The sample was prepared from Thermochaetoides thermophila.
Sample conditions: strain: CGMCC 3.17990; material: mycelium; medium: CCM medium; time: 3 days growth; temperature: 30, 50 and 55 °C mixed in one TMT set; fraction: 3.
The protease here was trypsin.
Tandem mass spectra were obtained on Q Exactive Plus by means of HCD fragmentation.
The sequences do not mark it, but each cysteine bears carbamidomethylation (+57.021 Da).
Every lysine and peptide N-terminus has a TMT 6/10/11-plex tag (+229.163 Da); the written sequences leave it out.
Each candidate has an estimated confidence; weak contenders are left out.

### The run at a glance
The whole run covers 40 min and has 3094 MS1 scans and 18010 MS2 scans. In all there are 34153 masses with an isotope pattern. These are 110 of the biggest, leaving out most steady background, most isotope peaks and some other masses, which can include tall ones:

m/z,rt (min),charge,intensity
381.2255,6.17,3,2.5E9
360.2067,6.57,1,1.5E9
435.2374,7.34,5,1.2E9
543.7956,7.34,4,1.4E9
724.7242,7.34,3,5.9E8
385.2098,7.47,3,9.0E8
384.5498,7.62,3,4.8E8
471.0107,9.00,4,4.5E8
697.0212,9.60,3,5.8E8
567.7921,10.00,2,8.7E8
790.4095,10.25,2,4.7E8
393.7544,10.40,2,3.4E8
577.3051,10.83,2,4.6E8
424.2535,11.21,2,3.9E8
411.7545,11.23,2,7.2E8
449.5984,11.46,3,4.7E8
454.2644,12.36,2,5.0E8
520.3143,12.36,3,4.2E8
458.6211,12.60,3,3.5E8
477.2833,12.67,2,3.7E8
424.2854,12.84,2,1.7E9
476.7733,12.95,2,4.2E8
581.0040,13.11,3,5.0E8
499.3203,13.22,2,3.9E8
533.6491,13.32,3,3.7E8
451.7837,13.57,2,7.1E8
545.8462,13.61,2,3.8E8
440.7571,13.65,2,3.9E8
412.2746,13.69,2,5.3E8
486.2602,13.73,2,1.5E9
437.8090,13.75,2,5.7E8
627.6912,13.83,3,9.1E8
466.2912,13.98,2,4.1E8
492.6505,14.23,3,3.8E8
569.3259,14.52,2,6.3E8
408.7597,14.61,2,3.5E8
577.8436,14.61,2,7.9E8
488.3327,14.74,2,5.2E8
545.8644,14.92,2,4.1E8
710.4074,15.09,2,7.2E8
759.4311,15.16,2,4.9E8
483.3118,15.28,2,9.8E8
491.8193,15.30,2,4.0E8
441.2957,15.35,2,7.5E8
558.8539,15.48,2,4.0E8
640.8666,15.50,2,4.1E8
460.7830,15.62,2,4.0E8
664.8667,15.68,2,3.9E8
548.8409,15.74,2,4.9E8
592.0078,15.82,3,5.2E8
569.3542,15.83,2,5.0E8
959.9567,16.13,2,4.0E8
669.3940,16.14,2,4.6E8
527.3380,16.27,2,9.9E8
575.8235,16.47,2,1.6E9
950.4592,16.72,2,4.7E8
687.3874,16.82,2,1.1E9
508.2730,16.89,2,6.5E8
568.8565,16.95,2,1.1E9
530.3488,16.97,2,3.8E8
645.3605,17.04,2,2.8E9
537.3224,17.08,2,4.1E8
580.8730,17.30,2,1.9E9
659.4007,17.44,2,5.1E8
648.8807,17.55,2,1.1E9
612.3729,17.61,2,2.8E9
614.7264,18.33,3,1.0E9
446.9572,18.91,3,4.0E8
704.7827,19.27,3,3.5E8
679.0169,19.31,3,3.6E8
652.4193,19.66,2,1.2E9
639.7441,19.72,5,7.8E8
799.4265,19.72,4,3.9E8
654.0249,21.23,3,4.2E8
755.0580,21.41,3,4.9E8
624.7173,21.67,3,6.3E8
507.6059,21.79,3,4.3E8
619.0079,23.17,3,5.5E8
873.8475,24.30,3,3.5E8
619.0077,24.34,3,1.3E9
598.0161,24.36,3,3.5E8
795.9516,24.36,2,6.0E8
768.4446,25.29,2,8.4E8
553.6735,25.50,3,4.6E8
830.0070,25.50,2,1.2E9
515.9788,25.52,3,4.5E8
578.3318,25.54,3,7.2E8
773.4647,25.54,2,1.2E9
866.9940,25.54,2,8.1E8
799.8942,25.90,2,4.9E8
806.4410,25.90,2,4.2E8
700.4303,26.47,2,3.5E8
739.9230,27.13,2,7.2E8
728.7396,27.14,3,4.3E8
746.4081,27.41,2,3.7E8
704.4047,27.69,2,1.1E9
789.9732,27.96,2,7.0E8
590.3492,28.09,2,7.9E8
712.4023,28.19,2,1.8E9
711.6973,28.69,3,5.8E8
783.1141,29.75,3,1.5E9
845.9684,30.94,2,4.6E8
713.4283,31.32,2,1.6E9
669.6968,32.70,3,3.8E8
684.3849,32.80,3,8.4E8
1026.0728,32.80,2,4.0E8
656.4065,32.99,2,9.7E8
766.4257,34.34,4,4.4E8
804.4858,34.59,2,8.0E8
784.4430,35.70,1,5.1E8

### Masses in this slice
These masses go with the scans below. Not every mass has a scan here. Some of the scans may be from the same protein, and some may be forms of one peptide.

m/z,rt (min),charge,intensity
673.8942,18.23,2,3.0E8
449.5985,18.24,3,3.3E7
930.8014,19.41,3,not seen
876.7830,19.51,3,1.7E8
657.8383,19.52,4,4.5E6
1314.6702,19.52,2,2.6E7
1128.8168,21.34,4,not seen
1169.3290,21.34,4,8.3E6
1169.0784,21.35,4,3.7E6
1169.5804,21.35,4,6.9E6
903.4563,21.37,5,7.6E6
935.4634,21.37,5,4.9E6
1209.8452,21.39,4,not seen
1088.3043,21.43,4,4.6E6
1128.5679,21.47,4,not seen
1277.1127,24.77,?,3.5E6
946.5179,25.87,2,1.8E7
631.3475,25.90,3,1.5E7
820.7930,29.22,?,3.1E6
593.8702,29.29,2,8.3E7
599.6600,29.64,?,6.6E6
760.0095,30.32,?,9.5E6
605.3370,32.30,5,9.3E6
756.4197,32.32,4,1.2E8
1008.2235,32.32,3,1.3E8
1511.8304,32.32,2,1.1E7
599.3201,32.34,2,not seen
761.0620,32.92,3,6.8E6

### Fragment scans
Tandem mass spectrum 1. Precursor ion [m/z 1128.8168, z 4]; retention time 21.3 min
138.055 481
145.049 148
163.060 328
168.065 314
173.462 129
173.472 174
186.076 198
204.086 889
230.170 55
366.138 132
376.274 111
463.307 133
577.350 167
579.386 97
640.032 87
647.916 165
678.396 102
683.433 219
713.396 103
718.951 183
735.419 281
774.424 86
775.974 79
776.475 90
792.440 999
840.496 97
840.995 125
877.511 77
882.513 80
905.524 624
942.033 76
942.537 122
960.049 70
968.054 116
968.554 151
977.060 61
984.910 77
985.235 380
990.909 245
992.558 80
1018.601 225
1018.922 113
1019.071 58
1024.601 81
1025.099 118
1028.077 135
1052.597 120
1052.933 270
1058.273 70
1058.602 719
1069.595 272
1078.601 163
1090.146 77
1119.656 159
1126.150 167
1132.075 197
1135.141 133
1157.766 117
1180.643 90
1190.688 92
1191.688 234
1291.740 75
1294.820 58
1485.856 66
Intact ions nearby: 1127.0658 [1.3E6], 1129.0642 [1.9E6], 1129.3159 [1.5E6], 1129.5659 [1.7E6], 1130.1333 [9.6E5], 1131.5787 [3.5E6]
Top candidate: KLSGVTIHAAN[+1540.5285]ETATILGGTNSK isolated at M+1
Posterior probability: 0.90
Fragment matches: HexNAc fragment (138.055), HexNAc-2H2O (168.065), HexNAc-H2O (186.076), HexNAc (204.086), tag ion (230.170), HexHexNAc (366.138), y1 (376.274), y2 (463.307), y3 (577.350), b7^2 (579.386), b8^2 (647.916), y4 (678.396), b9^2 (683.433), b10^2 (718.951), y5 (735.419), y6-H2O (774.424), b11^2 (775.974), b11^2+i (776.475), y6 (792.440), b12^2 (840.496), b12^2+i (840.995), b13-NH3^2 (882.513), y7 (905.524), b15-H2O^2 (968.054), b15-NH3^2 (968.554), b15^2 (977.060), Y0^3 (990.909), y8 (1018.601), b16-H2O^2 (1024.601), b16-NH3^2 (1025.099), Y1^3 (1058.602), b17^2 (1090.146), y9 (1119.656), b7 (1157.766), y10 (1190.688), y10+i (1191.688), y11 (1291.740), b8 (1294.820), Y0^2 (1485.856)

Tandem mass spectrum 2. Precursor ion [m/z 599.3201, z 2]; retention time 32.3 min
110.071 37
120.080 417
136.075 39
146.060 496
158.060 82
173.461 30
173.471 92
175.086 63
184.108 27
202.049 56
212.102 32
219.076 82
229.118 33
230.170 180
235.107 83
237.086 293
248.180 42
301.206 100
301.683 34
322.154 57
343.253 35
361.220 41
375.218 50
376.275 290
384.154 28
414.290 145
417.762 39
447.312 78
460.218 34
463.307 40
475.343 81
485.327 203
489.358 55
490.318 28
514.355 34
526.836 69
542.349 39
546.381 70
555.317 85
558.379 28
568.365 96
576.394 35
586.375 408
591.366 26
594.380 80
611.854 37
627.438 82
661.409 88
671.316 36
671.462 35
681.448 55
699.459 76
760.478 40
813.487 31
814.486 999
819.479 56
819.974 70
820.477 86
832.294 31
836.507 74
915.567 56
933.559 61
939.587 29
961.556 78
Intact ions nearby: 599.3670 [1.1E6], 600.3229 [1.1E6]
Top candidate: unidentified

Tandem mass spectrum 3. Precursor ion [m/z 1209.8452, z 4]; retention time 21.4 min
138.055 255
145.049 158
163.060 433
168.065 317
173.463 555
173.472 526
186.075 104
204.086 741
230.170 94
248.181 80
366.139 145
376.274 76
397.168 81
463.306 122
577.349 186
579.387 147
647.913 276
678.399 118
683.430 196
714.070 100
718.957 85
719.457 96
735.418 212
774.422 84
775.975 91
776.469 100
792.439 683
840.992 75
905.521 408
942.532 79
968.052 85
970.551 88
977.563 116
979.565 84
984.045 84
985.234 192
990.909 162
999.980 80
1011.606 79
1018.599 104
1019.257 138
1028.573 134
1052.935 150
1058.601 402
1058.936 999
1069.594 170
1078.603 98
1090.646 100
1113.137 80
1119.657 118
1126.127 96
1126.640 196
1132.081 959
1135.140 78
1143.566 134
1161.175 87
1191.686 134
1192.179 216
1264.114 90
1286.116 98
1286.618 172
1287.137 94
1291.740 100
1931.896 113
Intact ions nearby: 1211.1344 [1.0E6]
Top candidate: KLSGVTIHAAN[+1864.6342]ETATILGGTNSK isolated at M+1
Posterior probability: 0.90
Fragment matches: HexNAc fragment (138.055), HexNAc-2H2O (168.065), HexNAc-H2O (186.075), HexNAc (204.086), tag ion (230.170), HexHexNAc (366.139), y1 (376.274), y2 (463.306), y3 (577.349), b7^2 (579.387), b8^2 (647.913), y4 (678.399), b9^2 (683.430), b10^2 (718.957), b10^2+i (719.457), y5 (735.418), y6-H2O (774.422), b11^2 (775.975), y6 (792.439), y7 (905.521), b15-H2O^2 (968.052), Y0^3 (990.909), y8 (1018.599), Y1^3 (1058.601), Y1^3+i (1058.936), y9 (1119.657), y11 (1291.740)

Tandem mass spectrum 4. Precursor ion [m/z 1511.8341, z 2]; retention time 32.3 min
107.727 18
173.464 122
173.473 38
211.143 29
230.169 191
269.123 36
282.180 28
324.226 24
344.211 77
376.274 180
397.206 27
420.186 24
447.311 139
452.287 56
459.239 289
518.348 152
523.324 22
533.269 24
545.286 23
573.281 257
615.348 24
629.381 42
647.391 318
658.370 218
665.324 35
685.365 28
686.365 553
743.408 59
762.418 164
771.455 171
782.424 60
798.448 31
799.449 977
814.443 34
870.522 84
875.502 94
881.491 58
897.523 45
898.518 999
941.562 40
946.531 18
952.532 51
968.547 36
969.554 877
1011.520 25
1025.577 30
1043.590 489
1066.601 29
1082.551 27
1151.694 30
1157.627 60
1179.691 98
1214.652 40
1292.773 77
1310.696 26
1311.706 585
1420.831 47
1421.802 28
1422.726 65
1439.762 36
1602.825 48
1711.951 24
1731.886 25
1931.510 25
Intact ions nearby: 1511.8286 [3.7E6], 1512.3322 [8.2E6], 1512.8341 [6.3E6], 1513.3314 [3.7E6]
Top candidate: NDNLLVAPLIQYQPGNPALDEAAK
Posterior probability: 0.99
Fragment matches: PL internal (211.143), tag ion (230.169), PGN internal (269.123), APL internal (282.180), PLI internal (324.226), b1 (344.211), y1 (376.274), PALD internal (397.206), QYQ internal (420.186), y2 (447.311), PLIQ internal (452.287), b2 (459.239), y3 (518.348), IQYQ internal (533.269), a3 (545.286), b3 (573.281), PLIQY internal (615.348), y4-H2O (629.381), y4 (647.391), a4 (658.370), b4 (686.365), PLIQYQ internal (743.408), y5 (762.418), a5 (771.455), b5-NH3 (782.424), b5 (799.449), a6 (870.522), y6 (875.502), b6-NH3 (881.491), b6 (898.518), a7 (941.562), y7 (946.531), b7-NH3 (952.532), b7 (969.554), y8-H2O (1025.577), y8 (1043.590), b8 (1066.601), a9 (1151.694), y9 (1157.627), b9 (1179.691), y10 (1214.652), b10 (1292.773), y11 (1311.706), b11 (1420.831), y12-NH3 (1422.726), y12 (1439.762), y13 (1602.825), b13 (1711.951)

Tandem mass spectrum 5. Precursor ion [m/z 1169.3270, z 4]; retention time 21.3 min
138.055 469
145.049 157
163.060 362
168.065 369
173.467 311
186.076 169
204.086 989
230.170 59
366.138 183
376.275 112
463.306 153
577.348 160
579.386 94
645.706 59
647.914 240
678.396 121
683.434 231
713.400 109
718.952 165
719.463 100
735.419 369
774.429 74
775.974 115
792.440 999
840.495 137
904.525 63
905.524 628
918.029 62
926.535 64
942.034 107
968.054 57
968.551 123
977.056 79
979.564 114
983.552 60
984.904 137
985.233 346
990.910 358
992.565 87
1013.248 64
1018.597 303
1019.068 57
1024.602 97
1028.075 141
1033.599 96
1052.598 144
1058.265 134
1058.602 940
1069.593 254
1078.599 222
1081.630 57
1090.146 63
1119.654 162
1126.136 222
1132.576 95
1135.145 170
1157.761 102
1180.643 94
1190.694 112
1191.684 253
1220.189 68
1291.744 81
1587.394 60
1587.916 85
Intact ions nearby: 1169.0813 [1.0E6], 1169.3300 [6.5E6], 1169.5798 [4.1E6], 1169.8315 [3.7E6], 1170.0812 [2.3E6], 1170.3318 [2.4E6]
Top candidate: KLSGVTIHAAN[+1702.5813]ETATILGGTNSK isolated at M+1
Posterior probability: 0.90
Fragment matches: HexNAc fragment (138.055), HexNAc-2H2O (168.065), HexNAc-H2O (186.076), HexNAc (204.086), tag ion (230.170), HexHexNAc (366.138), y1 (376.275), y2 (463.306), y3 (577.348), b7^2 (579.386), b8^2 (647.914), y4 (678.396), b9^2 (683.434), b10^2 (718.952), y5 (735.419), y6-H2O (774.429), b11^2 (775.974), y6 (792.440), b12^2 (840.495), y7 (905.524), b14-NH3^2 (918.029), b14^2 (926.535), b15-H2O^2 (968.054), b15-NH3^2 (968.551), b15^2 (977.056), Y0^3 (990.910), b16-H2O^2 (1024.602), b16^2 (1033.599), Y1^3 (1058.602), b17-NH3^2 (1081.630), b17^2 (1090.146), y9 (1119.654), b7 (1157.761), y10 (1190.694), y11 (1291.744), Y1^2 (1587.394)

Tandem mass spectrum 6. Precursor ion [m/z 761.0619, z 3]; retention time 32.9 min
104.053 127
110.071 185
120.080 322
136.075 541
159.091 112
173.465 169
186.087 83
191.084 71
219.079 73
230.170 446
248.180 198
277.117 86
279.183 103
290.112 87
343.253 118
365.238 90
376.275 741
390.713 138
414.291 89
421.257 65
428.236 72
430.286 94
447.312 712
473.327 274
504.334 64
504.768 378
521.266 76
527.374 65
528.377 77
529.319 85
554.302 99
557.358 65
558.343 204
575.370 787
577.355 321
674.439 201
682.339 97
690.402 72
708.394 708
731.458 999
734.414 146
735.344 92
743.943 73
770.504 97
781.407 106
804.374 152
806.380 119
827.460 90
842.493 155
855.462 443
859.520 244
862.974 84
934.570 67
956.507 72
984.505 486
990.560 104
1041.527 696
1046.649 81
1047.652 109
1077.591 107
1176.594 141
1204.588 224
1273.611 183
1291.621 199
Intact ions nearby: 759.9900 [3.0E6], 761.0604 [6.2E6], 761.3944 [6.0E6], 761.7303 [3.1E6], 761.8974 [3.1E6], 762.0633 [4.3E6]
Top candidate: SLFMFEGYSMQGVQAK
Posterior probability: 0.99
Fragment matches: immonium M (104.053), immonium F (120.080), immonium Y (136.075), QG internal (186.087), SM-CO internal (191.084), SM internal (219.079), tag ion (230.170), FE internal (277.117), y1 (376.275), b2 (430.286), y2 (447.312), y3-H2O (557.358), y3-NH3 (558.343), y3 (575.370), b3 (577.355), y4 (674.439), b4 (708.394), y5 (731.458), y6-NH3 (842.493), b5 (855.462), y6 (859.520), a6 (956.507), b6 (984.505), y7 (990.560), b7 (1041.527), y8 (1077.591), a8 (1176.594), b8 (1204.588), b9-H2O (1273.611), b9 (1291.621)

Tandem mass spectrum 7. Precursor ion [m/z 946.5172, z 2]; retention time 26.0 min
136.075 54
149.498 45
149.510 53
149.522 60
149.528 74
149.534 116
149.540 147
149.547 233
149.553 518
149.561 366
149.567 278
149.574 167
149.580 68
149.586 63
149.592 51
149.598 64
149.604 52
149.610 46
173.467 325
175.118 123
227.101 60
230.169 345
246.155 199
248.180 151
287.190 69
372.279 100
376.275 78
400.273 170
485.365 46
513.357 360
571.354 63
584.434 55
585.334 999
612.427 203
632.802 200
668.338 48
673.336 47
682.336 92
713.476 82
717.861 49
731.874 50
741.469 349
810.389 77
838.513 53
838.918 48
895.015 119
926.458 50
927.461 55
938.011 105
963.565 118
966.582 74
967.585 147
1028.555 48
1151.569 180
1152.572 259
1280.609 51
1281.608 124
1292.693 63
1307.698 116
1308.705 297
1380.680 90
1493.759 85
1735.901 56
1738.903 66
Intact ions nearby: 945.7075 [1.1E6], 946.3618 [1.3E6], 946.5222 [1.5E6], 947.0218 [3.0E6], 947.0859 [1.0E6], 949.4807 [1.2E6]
Top candidate: GLLVEPQPEDPLEAR
Posterior probability: 0.99
Fragment matches: y1 (175.118), tag ion (230.169), y2 (246.155), b1 (287.190), a2 (372.279), b2 (400.273), a3 (485.365), b3 (513.357), a4 (584.434), y5 (585.334), b4 (612.427), a5 (713.476), b5 (741.469), b6 (838.513), y8 (926.458), y8+i (927.461), parent-NH3^2 (938.011), b7 (966.582), y10 (1151.569), y11 (1280.609), b10 (1307.698)

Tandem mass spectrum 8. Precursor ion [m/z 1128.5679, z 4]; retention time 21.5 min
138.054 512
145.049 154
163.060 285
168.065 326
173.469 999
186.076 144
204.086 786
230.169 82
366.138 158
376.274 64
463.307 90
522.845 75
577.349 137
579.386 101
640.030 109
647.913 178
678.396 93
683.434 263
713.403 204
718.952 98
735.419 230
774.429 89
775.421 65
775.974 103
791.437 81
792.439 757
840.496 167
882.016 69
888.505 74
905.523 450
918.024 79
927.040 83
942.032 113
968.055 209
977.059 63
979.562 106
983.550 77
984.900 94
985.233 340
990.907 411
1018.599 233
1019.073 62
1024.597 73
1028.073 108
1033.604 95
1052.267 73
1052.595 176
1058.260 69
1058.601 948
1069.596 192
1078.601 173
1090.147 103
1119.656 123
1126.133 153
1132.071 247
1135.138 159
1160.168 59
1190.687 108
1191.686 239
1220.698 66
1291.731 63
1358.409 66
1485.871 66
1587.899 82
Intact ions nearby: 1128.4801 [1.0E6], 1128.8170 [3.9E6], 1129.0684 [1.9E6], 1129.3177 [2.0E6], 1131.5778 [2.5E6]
Top candidate: KLSGVTIHAAN[+1540.5285]ETATILGGTNSK
Posterior probability: 0.90
Fragment matches: HexNAc fragment (138.054), HexNAc-2H2O (168.065), HexNAc-H2O (186.076), HexNAc (204.086), tag ion (230.169), HexHexNAc (366.138), y1 (376.274), y2 (463.307), b6^2 (522.845), y3 (577.349), b7^2 (579.386), b8^2 (647.913), y4 (678.396), b9^2 (683.434), b10^2 (718.952), y5 (735.419), y6-H2O (774.429), y6-NH3 (775.421), b11^2 (775.974), y6 (792.439), b12^2 (840.496), b13-H2O^2 (882.016), y7-NH3 (888.505), y7 (905.523), b14-NH3^2 (918.024), b15-H2O^2 (968.055), b15^2 (977.059), Y0^3 (990.907), y8 (1018.599), b16-H2O^2 (1024.597), b16^2 (1033.604), Y1^3 (1058.601), b17^2 (1090.147), y9 (1119.656), y10 (1190.687), y11 (1291.731), Y0^2 (1485.871)

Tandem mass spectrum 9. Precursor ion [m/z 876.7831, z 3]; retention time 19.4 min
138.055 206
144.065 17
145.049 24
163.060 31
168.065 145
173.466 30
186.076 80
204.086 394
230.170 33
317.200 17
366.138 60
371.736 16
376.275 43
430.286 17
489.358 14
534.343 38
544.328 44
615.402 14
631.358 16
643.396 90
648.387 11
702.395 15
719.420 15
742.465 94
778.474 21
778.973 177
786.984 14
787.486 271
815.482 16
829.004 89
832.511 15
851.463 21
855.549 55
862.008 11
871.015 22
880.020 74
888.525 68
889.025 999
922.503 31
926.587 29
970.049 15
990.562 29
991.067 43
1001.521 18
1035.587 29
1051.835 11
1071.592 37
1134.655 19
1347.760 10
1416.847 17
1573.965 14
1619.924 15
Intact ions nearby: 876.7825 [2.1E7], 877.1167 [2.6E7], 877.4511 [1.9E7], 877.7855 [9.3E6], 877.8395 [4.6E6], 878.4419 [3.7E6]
Top candidate: SLNVVLAN[+1054.3700]GTK
Posterior probability: 0.90
Fragment matches: HexNAc fragment (138.055), HexNAc fragment (144.065), HexNAc-2H2O (168.065), HexNAc-H2O (186.076), HexNAc (204.086), tag ion (230.170), b1 (317.200), HexHexNAc (366.138), y1 (376.275), b2 (430.286), y3 (534.343), b3 (544.328), a4 (615.402), y4-NH3 (631.358), b4 (643.396), y4 (648.387), y5-NH3 (702.395), y5 (719.420), b5 (742.465), Y0^2 (787.486), y6-NH3 (815.482), y6 (832.511), b6 (855.549), Y1^2 (889.025), b7 (926.587), Y2^2 (990.562), Y2^2+i (991.067), Y3^2 (1071.592), Y0 (1573.965)

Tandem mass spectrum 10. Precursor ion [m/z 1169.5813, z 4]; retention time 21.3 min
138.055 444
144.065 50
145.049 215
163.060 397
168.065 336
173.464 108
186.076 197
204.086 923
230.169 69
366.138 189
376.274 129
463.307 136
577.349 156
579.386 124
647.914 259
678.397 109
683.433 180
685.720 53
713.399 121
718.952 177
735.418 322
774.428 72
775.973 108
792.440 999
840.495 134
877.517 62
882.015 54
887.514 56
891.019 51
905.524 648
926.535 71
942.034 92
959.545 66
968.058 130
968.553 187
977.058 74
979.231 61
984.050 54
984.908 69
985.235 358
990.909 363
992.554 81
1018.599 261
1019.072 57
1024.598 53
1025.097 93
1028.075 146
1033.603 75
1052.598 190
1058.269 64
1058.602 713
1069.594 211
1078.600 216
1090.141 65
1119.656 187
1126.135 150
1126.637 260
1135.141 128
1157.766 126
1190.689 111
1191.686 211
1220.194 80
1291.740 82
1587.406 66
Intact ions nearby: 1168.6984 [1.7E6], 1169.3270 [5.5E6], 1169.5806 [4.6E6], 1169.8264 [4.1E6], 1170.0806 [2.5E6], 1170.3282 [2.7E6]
Top candidate: KLSGVTIHAAN[+1702.5813]ETATILGGTNSK isolated at M+2
Posterior probability: 0.90
Fragment matches: HexNAc fragment (138.055), HexNAc fragment (144.065), HexNAc-2H2O (168.065), HexNAc-H2O (186.076), HexNAc (204.086), tag ion (230.169), HexHexNAc (366.138), y1 (376.274), y2 (463.307), y3 (577.349), b7^2 (579.386), b8^2 (647.914), y4 (678.397), b9^2 (683.433), b10^2 (718.952), y5 (735.418), y6-H2O (774.428), b11^2 (775.973), y6 (792.440), b12^2 (840.495), b13-H2O^2 (882.015), y7-H2O (887.514), b13^2 (891.019), y7 (905.524), b14^2 (926.535), b15-H2O^2 (968.058), b15-NH3^2 (968.553), b15^2 (977.058), Y0^3 (990.909), y8 (1018.599), b16-H2O^2 (1024.598), b16-NH3^2 (1025.097), b16^2 (1033.603), Y1^3 (1058.602), b17^2 (1090.141), y9 (1119.656), b7 (1157.766), y10 (1190.689), y10+i (1191.686), y11 (1291.740), Y1^2 (1587.406)

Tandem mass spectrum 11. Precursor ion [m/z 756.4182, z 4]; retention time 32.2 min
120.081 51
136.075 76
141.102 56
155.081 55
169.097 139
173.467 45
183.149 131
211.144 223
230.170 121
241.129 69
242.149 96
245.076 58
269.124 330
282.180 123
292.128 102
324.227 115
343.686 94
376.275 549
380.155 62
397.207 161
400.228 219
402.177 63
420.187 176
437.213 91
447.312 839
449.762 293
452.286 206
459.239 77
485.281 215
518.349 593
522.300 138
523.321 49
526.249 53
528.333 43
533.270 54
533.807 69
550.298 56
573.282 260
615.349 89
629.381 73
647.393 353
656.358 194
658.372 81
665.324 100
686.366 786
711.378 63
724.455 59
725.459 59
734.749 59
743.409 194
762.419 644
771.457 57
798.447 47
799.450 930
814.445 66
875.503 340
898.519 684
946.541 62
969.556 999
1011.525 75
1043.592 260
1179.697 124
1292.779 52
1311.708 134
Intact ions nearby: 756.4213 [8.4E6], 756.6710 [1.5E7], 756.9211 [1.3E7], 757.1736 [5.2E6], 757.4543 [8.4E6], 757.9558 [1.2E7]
The same neutral mass as scan 4, at another charge and at about the same time. Shared peaks include that scan's y2, y3, y4, y5, y6, y7, y8 and y11.
Top candidate: NDNLLVAPLIQYQPGNPALDEAAK
Posterior probability: 0.99
Fragment matches: immonium Y (136.075), AP-CO internal (141.102), PG internal (155.081), AP internal (169.097), PL-CO internal (183.149), PL internal (211.144), tag ion (230.170), IQ internal (242.149), DE internal (245.076), PGN internal (269.124), APL internal (282.180), QY internal (292.128), PLI internal (324.227), y1 (376.275), PALD internal (397.207), QYQ internal (420.187), PGNPA internal (437.213), y2 (447.312), PLIQ internal (452.286), b2 (459.239), y3 (518.349), y8^2 (522.300), PALDE internal (526.249), IQYQ internal (533.270), PGNPAL internal (550.298), b3 (573.282), PLIQY internal (615.349), y4-H2O (629.381), y4 (647.393), y11^2 (656.358), a4 (658.372), b4 (686.366), y12-H2O^2 (711.378), PLIQYQ internal (743.409), y5 (762.419), a5 (771.457), b5 (799.450), y6 (875.503), b6 (898.519), y7 (946.541), b7 (969.556), y8 (1043.592), b9 (1179.697), b10 (1292.779), y11 (1311.708)

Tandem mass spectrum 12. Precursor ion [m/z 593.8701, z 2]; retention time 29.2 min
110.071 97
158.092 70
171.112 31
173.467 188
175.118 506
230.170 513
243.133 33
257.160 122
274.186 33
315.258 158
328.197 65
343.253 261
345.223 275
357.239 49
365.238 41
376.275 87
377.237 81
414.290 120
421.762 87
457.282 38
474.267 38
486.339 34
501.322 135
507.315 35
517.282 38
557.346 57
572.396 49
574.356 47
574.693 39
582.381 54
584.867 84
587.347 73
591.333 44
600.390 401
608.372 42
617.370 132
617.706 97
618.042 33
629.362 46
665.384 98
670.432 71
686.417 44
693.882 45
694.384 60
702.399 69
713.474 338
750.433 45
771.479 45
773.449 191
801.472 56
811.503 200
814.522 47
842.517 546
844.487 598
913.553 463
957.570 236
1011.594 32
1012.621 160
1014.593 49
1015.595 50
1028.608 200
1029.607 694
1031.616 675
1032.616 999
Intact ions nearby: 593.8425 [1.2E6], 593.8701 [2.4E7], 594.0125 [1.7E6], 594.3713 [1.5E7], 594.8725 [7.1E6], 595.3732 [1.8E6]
Top candidate: LASVLEAVR
Posterior probability: 0.99
Fragment matches: y1-NH3 (158.092), AV internal (171.112), y1 (175.118), tag ion (230.170), LE internal (243.133), y2-NH3 (257.160), y2 (274.186), a1 (315.258), y3-NH3 (328.197), b1 (343.253), y3 (345.223), b2 (414.290), y4 (474.267), b3 (501.322), a4 (572.396), b4-H2O (582.381), parent-H2O^2 (584.867), y5 (587.347), b4 (600.390), y6 (686.417), b5 (713.474), y7 (773.449), a6 (814.522), b6 (842.517), y8 (844.487), b7 (913.553), b8 (1012.621)

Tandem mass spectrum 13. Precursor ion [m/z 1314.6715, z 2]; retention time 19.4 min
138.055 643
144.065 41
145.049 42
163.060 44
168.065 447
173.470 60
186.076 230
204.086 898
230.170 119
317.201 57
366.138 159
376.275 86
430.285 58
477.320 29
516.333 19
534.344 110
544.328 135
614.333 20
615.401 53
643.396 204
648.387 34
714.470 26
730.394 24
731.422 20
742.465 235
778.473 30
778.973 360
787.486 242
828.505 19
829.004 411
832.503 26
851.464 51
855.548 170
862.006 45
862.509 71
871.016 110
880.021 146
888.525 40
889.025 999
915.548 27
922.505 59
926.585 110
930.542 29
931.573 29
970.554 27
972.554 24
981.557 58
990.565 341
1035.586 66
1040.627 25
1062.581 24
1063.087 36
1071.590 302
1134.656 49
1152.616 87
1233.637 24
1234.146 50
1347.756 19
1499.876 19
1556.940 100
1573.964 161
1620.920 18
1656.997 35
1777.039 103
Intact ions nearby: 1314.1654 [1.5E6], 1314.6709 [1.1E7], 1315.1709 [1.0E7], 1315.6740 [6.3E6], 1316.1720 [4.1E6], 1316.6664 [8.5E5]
Top candidate: SLNVVLAN[+1054.3700]GTK
Posterior probability: 0.90
Fragment matches: HexNAc fragment (138.055), HexNAc fragment (144.065), HexNAc-2H2O (168.065), HexNAc-H2O (186.076), HexNAc (204.086), tag ion (230.170), b1 (317.201), HexHexNAc (366.138), y1 (376.275), b2 (430.285), y2 (477.320), a3 (516.333), y3 (534.344), b3 (544.328), a4 (615.401), b4 (643.396), y4 (648.387), a5 (714.470), b5 (742.465), Y0^2 (787.486), y6 (832.503), b6 (855.548), Y1^2 (889.025), b7 (926.585), y7 (931.573), Y2^2 (990.565), b8 (1040.627), Y3^2 (1071.590), Y4^2 (1152.616), Y5^2 (1233.637), Y5^2+i (1234.146), Y0 (1573.964), Y1 (1777.039)

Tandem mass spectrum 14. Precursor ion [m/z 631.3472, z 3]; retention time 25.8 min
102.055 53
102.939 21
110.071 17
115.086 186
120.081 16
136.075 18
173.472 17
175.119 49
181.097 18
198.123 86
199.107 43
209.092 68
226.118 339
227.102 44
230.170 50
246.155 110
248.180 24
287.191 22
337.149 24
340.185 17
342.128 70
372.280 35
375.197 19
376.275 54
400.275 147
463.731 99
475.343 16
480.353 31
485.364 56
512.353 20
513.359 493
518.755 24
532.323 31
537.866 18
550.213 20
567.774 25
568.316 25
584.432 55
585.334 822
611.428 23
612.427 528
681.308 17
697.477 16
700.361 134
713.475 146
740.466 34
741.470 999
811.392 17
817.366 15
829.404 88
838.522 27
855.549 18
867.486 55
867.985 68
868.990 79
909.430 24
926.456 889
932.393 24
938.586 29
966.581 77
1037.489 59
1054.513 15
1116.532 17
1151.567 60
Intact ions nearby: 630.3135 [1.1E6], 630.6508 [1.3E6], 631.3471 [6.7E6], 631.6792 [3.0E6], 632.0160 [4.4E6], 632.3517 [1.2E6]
Same neutral mass as scan 7, at another charge and at about the same time. The peaks in common include scan 7's b5, b6, b7, y1, y2, y5, y8 and y10.
Top candidate: GLLVEPQPEDPLEAR
Posterior probability: 0.99
Fragment matches: immonium E (102.055), y1 (175.119), PQ-CO internal (198.123), EP-CO internal (199.107), EP-H2O internal (209.092), PQ internal (226.118), EP internal (227.102), tag ion (230.170), y2 (246.155), b1 (287.191), PLE internal (340.185), PED internal (342.128), a2 (372.280), y3 (375.197), b2 (400.275), y8^2 (463.731), a3 (485.364), b3 (513.359), y9-H2O^2 (518.755), y10-NH3^2 (567.774), a4 (584.432), y5 (585.334), b4 (612.427), PEDPLE internal (681.308), y6 (700.361), a5 (713.475), b5 (741.470), y7-H2O (811.392), y7 (829.404), b6 (838.522), y8-NH3 (909.430), y8 (926.456), a7 (938.586), b7 (966.581), y9-NH3 (1037.489), y9 (1054.513), y10 (1151.567)

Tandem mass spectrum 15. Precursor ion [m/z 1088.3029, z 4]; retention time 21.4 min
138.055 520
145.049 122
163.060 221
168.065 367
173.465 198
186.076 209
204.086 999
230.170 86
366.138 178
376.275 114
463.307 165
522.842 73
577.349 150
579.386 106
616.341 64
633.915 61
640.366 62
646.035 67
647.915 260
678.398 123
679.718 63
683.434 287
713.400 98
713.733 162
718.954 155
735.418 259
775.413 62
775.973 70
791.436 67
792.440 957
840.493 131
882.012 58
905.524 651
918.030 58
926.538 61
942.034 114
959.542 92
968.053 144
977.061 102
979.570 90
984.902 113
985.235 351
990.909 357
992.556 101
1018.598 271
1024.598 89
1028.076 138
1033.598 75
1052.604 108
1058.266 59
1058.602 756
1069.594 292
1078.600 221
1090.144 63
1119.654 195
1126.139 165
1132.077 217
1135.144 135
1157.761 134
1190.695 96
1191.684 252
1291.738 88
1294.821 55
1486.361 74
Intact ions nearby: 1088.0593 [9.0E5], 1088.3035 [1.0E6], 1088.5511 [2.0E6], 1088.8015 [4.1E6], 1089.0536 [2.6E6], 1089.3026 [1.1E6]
Top candidate: KLSGVTIHAAN[+1378.4757]ETATILGGTNSK isolated at M+1
Posterior probability: 0.90
Fragment matches: HexNAc fragment (138.055), HexNAc-2H2O (168.065), HexNAc-H2O (186.076), HexNAc (204.086), tag ion (230.170), HexHexNAc (366.138), y1 (376.275), y2 (463.307), b6^2 (522.842), y3 (577.349), b7^2 (579.386), b8^2 (647.915), y4 (678.398), b9^2 (683.434), b10^2 (718.954), y5 (735.418), y6-NH3 (775.413), b11^2 (775.973), y6 (792.440), b12^2 (840.493), b13-H2O^2 (882.012), y7 (905.524), b14-NH3^2 (918.030), b14^2 (926.538), b15-H2O^2 (968.053), b15^2 (977.061), Y0^3 (990.909), y8 (1018.598), b16-H2O^2 (1024.598), b16^2 (1033.598), Y1^3 (1058.602), b17^2 (1090.144), y9 (1119.654), b7 (1157.761), y10 (1190.695), y11 (1291.738), b8 (1294.821)

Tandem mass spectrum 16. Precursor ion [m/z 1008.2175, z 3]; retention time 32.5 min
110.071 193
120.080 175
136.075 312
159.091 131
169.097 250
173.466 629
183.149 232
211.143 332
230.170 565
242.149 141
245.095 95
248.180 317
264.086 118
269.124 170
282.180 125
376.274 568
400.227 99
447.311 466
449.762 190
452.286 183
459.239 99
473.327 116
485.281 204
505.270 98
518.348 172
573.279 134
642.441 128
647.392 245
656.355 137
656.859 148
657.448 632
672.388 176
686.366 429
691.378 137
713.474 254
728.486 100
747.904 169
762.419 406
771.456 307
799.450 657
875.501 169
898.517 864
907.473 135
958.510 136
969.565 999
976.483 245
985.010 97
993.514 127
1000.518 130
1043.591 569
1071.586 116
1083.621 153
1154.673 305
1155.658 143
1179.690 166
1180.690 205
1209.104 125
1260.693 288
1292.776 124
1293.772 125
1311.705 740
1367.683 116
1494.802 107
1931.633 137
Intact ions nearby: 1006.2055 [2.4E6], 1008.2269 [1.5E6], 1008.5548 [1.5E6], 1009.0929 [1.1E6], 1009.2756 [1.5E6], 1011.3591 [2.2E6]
Same neutral mass as scan 11, at another charge and at about the same time. The peaks in common include scan 11's y2, y3, y4, y5, y6, y8, y11 and y11^2.
Top candidate: NDNLLVAPLIQYQPGNPALDEAAK
Posterior probability: 0.90
Fragment matches: immonium Y (136.075), AP internal (169.097), PL-CO internal (183.149), PL internal (211.143), tag ion (230.170), IQ internal (242.149), PGN internal (269.124), APL internal (282.180), y1 (376.274), y2 (447.311), PLIQ internal (452.286), b2 (459.239), y3 (518.348), b3 (573.279), y4 (647.392), y11^2 (656.355), y11^2+i (656.859), b4 (686.366), y5 (762.419), a5 (771.456), b5 (799.450), y6 (875.501), b6 (898.517), y8 (1043.591), b9 (1179.690), b9+i (1180.690), b10 (1292.776), b10+i (1293.772), y11 (1311.705)

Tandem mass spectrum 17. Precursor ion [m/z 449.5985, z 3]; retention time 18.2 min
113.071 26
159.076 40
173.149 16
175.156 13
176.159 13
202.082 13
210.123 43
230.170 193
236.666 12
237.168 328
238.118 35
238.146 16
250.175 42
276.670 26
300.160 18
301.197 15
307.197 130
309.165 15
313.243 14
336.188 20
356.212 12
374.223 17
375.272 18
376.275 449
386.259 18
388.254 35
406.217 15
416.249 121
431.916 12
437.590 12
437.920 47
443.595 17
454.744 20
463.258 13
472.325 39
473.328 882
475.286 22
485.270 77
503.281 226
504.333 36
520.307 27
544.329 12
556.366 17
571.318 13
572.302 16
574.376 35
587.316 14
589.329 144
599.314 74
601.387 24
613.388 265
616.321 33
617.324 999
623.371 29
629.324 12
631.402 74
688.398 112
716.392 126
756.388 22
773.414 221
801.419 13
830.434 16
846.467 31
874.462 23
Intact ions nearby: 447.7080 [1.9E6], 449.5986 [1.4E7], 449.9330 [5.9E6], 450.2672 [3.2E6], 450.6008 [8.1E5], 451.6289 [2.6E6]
Top candidate: WSNVGTPK
Posterior probability: 0.99
Fragment matches: GT internal (159.076), SN internal (202.082), tag ion (230.170), y2^2 (237.168), y4-H2O^2 (307.197), y1 (376.275), a1 (388.254), b1 (416.249), parent-H2O^3 (443.595), y2 (473.328), a2 (475.286), b2-H2O (485.270), b2 (503.281), y3-H2O (556.366), y3 (574.376), a3 (589.329), b3-H2O (599.314), y4-H2O (613.388), b3 (617.324), y4 (631.402), a4 (688.398), b4 (716.392), b5-NH3 (756.388), b5 (773.414), a6 (846.467), b6 (874.462)

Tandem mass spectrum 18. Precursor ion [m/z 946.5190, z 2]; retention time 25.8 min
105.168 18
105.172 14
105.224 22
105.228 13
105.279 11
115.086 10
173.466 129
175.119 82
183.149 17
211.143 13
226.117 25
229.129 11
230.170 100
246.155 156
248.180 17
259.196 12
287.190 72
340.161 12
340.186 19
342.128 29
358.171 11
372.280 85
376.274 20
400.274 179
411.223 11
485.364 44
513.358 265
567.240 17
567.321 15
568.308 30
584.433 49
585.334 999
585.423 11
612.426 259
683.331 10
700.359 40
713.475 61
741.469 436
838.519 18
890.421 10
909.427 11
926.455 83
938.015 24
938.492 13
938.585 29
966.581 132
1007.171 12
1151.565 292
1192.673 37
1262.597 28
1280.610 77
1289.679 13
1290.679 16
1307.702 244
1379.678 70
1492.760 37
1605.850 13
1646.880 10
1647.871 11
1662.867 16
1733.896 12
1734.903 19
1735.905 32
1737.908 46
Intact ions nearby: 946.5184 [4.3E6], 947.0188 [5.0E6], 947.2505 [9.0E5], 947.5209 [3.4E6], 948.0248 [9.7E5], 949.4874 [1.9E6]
The same precursor as scan 7 and at about the same time. Recurring here: that scan's b7, b10, y1, y2, y5, y8, y10 and y11.
Top candidate: GLLVEPQPEDPLEAR
Posterior probability: 0.99
Fragment matches: y1 (175.119), PL-CO internal (183.149), PL internal (211.143), PQ internal (226.117), y2-NH3 (229.129), tag ion (230.170), y2 (246.155), a1 (259.196), b1 (287.190), PLE internal (340.186), PED internal (342.128), y3-NH3 (358.171), a2 (372.280), b2 (400.274), PLEA internal (411.223), a3 (485.364), b3 (513.358), PQPED internal (567.240), y5-H2O (567.321), y5-NH3 (568.308), a4 (584.433), y5 (585.334), b4 (612.426), y6-NH3 (683.331), y6 (700.359), a5 (713.475), b5 (741.469), b6 (838.519), y8-NH3 (909.427), y8 (926.455), a7 (938.585), b7 (966.581), y10 (1151.565), b9 (1192.673), y11-H2O (1262.597), y11 (1280.610), b10-H2O (1289.679), b10-NH3 (1290.679), b10 (1307.702), y12 (1379.678), y13 (1492.760), y14 (1605.850), b13 (1646.880), b13+i (1647.871)

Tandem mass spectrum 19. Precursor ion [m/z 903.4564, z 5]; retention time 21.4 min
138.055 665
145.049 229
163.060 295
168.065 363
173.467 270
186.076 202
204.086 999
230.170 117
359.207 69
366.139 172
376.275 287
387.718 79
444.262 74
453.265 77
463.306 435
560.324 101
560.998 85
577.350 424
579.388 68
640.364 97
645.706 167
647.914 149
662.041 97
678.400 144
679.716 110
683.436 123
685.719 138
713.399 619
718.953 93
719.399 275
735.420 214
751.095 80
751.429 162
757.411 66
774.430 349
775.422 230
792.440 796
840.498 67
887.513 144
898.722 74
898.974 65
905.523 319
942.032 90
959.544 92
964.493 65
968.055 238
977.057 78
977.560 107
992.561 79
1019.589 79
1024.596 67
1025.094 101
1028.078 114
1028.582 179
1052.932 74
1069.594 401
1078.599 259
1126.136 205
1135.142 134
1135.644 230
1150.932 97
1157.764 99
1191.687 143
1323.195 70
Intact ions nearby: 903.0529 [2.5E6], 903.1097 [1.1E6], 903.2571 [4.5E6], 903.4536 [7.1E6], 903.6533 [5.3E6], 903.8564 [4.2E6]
Top candidate: no reliable match

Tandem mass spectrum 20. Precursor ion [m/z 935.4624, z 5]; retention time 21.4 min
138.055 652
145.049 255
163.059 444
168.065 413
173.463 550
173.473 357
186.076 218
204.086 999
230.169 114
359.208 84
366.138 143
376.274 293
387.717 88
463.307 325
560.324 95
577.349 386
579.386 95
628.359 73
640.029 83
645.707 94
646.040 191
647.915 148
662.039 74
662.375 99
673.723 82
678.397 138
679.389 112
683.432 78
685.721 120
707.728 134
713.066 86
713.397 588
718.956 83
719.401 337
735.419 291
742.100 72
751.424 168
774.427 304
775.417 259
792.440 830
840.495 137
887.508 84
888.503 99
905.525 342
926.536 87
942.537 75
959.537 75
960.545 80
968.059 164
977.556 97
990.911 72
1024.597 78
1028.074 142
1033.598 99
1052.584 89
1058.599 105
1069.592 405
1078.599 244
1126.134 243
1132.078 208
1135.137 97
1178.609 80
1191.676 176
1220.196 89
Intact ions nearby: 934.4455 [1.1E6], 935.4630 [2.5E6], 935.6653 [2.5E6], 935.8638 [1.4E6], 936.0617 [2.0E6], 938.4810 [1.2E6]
Top candidate: KLSGVTIHAAN[+1702.5813]ETATILGGTNSK
Posterior probability: 0.90
Fragment matches: HexNAc fragment (138.055), HexNAc-2H2O (168.065), HexNAc-H2O (186.076), HexNAc (204.086), tag ion (230.169), y5-H2O^2 (359.208), HexHexNAc (366.138), y1 (376.274), y6-H2O^2 (387.717), y2 (463.307), y3 (577.349), b7^2 (579.386), b8^2 (647.915), y4 (678.397), b9^2 (683.432), b10^2 (718.956), y5 (735.419), y6-H2O (774.427), y6-NH3 (775.417), y6 (792.440), b12^2 (840.495), y7-H2O (887.508), y7-NH3 (888.503), y7 (905.525), b14^2 (926.536), b15-H2O^2 (968.059), Y0^3 (990.911), b16-H2O^2 (1024.597), b16^2 (1033.598), Y1^3 (1058.599)

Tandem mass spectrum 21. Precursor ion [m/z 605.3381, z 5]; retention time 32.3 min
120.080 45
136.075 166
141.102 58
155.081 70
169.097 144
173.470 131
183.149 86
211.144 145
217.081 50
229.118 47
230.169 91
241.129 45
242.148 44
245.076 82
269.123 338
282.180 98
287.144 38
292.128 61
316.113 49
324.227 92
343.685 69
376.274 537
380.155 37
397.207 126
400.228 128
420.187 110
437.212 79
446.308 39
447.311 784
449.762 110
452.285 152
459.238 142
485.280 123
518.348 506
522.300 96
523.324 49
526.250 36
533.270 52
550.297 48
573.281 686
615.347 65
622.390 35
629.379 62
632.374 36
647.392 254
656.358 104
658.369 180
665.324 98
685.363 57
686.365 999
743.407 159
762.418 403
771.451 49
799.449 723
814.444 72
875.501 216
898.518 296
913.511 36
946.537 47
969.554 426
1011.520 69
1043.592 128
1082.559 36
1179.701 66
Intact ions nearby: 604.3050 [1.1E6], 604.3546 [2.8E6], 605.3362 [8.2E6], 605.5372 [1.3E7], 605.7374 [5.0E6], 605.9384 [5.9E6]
The same neutral mass as scan 4, at another charge and at about the same time. The peaks in common include scan 4's y1, y2, y3, y4, y5, y6, y7 and y8.
Top candidate: NDNLLVAPLIQYQPGNPALDEAAK
Posterior probability: 0.99
Fragment matches: immonium Y (136.075), AP-CO internal (141.102), PG internal (155.081), AP internal (169.097), PL-CO internal (183.149), PL internal (211.144), DE-CO internal (217.081), LD internal (229.118), tag ion (230.169), IQ internal (242.148), DE internal (245.076), PGN internal (269.123), APL internal (282.180), QY internal (292.128), DEA internal (316.113), PLI internal (324.227), y1 (376.274), PALD internal (397.207), QYQ internal (420.187), PGNPA internal (437.212), y2 (447.311), PLIQ internal (452.285), b2 (459.238), y3 (518.348), y8^2 (522.300), PALDE internal (526.250), IQYQ internal (533.270), PGNPAL internal (550.297), b3 (573.281), PLIQY internal (615.347), y4-H2O (629.379), y4 (647.392), y11^2 (656.358), a4 (658.369), b4 (686.365), PLIQYQ internal (743.407), y5 (762.418), a5 (771.451), b5 (799.449), y6 (875.501), b6 (898.518), y7 (946.537), b7 (969.554), y8 (1043.592), b9 (1179.701)

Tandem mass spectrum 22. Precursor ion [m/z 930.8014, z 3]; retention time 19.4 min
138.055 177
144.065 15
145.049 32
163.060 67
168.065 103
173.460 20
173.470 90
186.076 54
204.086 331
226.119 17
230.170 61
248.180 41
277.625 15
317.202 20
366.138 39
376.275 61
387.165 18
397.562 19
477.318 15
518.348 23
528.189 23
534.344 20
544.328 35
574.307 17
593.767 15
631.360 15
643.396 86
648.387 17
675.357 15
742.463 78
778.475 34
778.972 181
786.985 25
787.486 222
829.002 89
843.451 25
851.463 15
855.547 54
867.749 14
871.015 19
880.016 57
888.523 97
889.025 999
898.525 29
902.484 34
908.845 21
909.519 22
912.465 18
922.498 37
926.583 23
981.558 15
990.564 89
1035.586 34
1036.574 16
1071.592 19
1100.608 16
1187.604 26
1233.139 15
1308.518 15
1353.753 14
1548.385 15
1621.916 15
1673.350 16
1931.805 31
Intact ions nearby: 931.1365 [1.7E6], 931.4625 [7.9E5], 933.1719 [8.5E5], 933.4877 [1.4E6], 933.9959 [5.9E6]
Top candidate: SLNVVLAN[+1216.4229]GTK
Posterior probability: 0.90
Fragment matches: HexNAc fragment (138.055), HexNAc fragment (144.065), HexNAc-2H2O (168.065), HexNAc-H2O (186.076), HexNAc (204.086), tag ion (230.170), b1 (317.202), HexHexNAc (366.138), y1 (376.275), y2 (477.318), Hex2HexNAc (528.189), y3 (534.344), b3 (544.328), y4-NH3 (631.360), b4 (643.396), y4 (648.387), b5 (742.463), Y0^2 (787.486), b6 (855.547), Y1^2 (889.025), b7 (926.583), Y2^2 (990.564), Y3^2 (1071.592)

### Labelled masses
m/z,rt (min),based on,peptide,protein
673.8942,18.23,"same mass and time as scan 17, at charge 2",WSNVGTPK,Putative FAD binding protein (G0S9Q6)
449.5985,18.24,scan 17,WSNVGTPK,Putative FAD binding protein (G0S9Q6)
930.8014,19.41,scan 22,SLNVVLAN[+1216.4229]GTK,Putative FAD binding protein (G0S9Q6)
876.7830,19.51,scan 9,SLNVVLAN[+1054.3700]GTK,Putative FAD binding protein (G0S9Q6)
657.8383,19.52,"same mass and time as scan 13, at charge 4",SLNVVLAN[+1054.3700]GTK,Putative FAD binding protein (G0S9Q6)
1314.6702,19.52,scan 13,SLNVVLAN[+1054.3700]GTK,Putative FAD binding protein (G0S9Q6)
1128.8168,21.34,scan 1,KLSGVTIHAAN[+1540.5285]ETATILGGTNSK isolated at M+1,Putative FAD binding protein (G0S9Q6)
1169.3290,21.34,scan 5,KLSGVTIHAAN[+1702.5813]ETATILGGTNSK isolated at M+1,Putative FAD binding protein (G0S9Q6)
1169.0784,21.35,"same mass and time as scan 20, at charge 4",KLSGVTIHAAN[+1702.5813]ETATILGGTNSK,Putative FAD binding protein (G0S9Q6)
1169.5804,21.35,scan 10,KLSGVTIHAAN[+1702.5813]ETATILGGTNSK isolated at M+2,Putative FAD binding protein (G0S9Q6)
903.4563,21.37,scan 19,unlabelled,-
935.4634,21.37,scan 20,KLSGVTIHAAN[+1702.5813]ETATILGGTNSK,Putative FAD binding protein (G0S9Q6)
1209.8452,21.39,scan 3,KLSGVTIHAAN[+1864.6342]ETATILGGTNSK isolated at M+1,Putative FAD binding protein (G0S9Q6)
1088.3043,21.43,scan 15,KLSGVTIHAAN[+1378.4757]ETATILGGTNSK isolated at M+1,Putative FAD binding protein (G0S9Q6)
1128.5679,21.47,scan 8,KLSGVTIHAAN[+1540.5285]ETATILGGTNSK,Putative FAD binding protein (G0S9Q6)
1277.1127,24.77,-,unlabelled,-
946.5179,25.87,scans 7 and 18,GLLVEPQPEDPLEAR,Histone transcription regulator 3 homolog (G0S723)
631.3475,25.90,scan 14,GLLVEPQPEDPLEAR,Histone transcription regulator 3 homolog (G0S723)
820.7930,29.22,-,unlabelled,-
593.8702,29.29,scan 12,LASVLEAVR,Histone transcription regulator 3 homolog (G0S723)
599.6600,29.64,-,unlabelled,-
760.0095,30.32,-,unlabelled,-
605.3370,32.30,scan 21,NDNLLVAPLIQYQPGNPALDEAAK,Putative FAD binding protein (G0S9Q6)
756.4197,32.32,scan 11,NDNLLVAPLIQYQPGNPALDEAAK,Putative FAD binding protein (G0S9Q6)
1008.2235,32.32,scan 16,NDNLLVAPLIQYQPGNPALDEAAK,Putative FAD binding protein (G0S9Q6)
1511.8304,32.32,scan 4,NDNLLVAPLIQYQPGNPALDEAAK,Putative FAD binding protein (G0S9Q6)
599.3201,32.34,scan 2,unlabelled,-
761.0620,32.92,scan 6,SLFMFEGYSMQGVQAK,Putative FAD binding protein (G0S9Q6)

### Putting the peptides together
- Scans 1, 3, 4, 5, 6, 8, 9, 10, 11, 13, 15, 16, 17, 20, 21 and 22: 5 peptides of Putative FAD binding protein (CTHT_0046740, G0S9Q6, Chaetomium thermophilum). These scans cover residues 79-86, 139-161, 209-219, 399-414 and 425-448 of its 514 residues.
- Scans 7, 12, 14 and 18: 2 peptides of Histone transcription regulator 3 homolog (CTHT_0035880, G0S723, Chaetomium thermophilum). These scans cover residues 2167-2190 of its 2235 residues.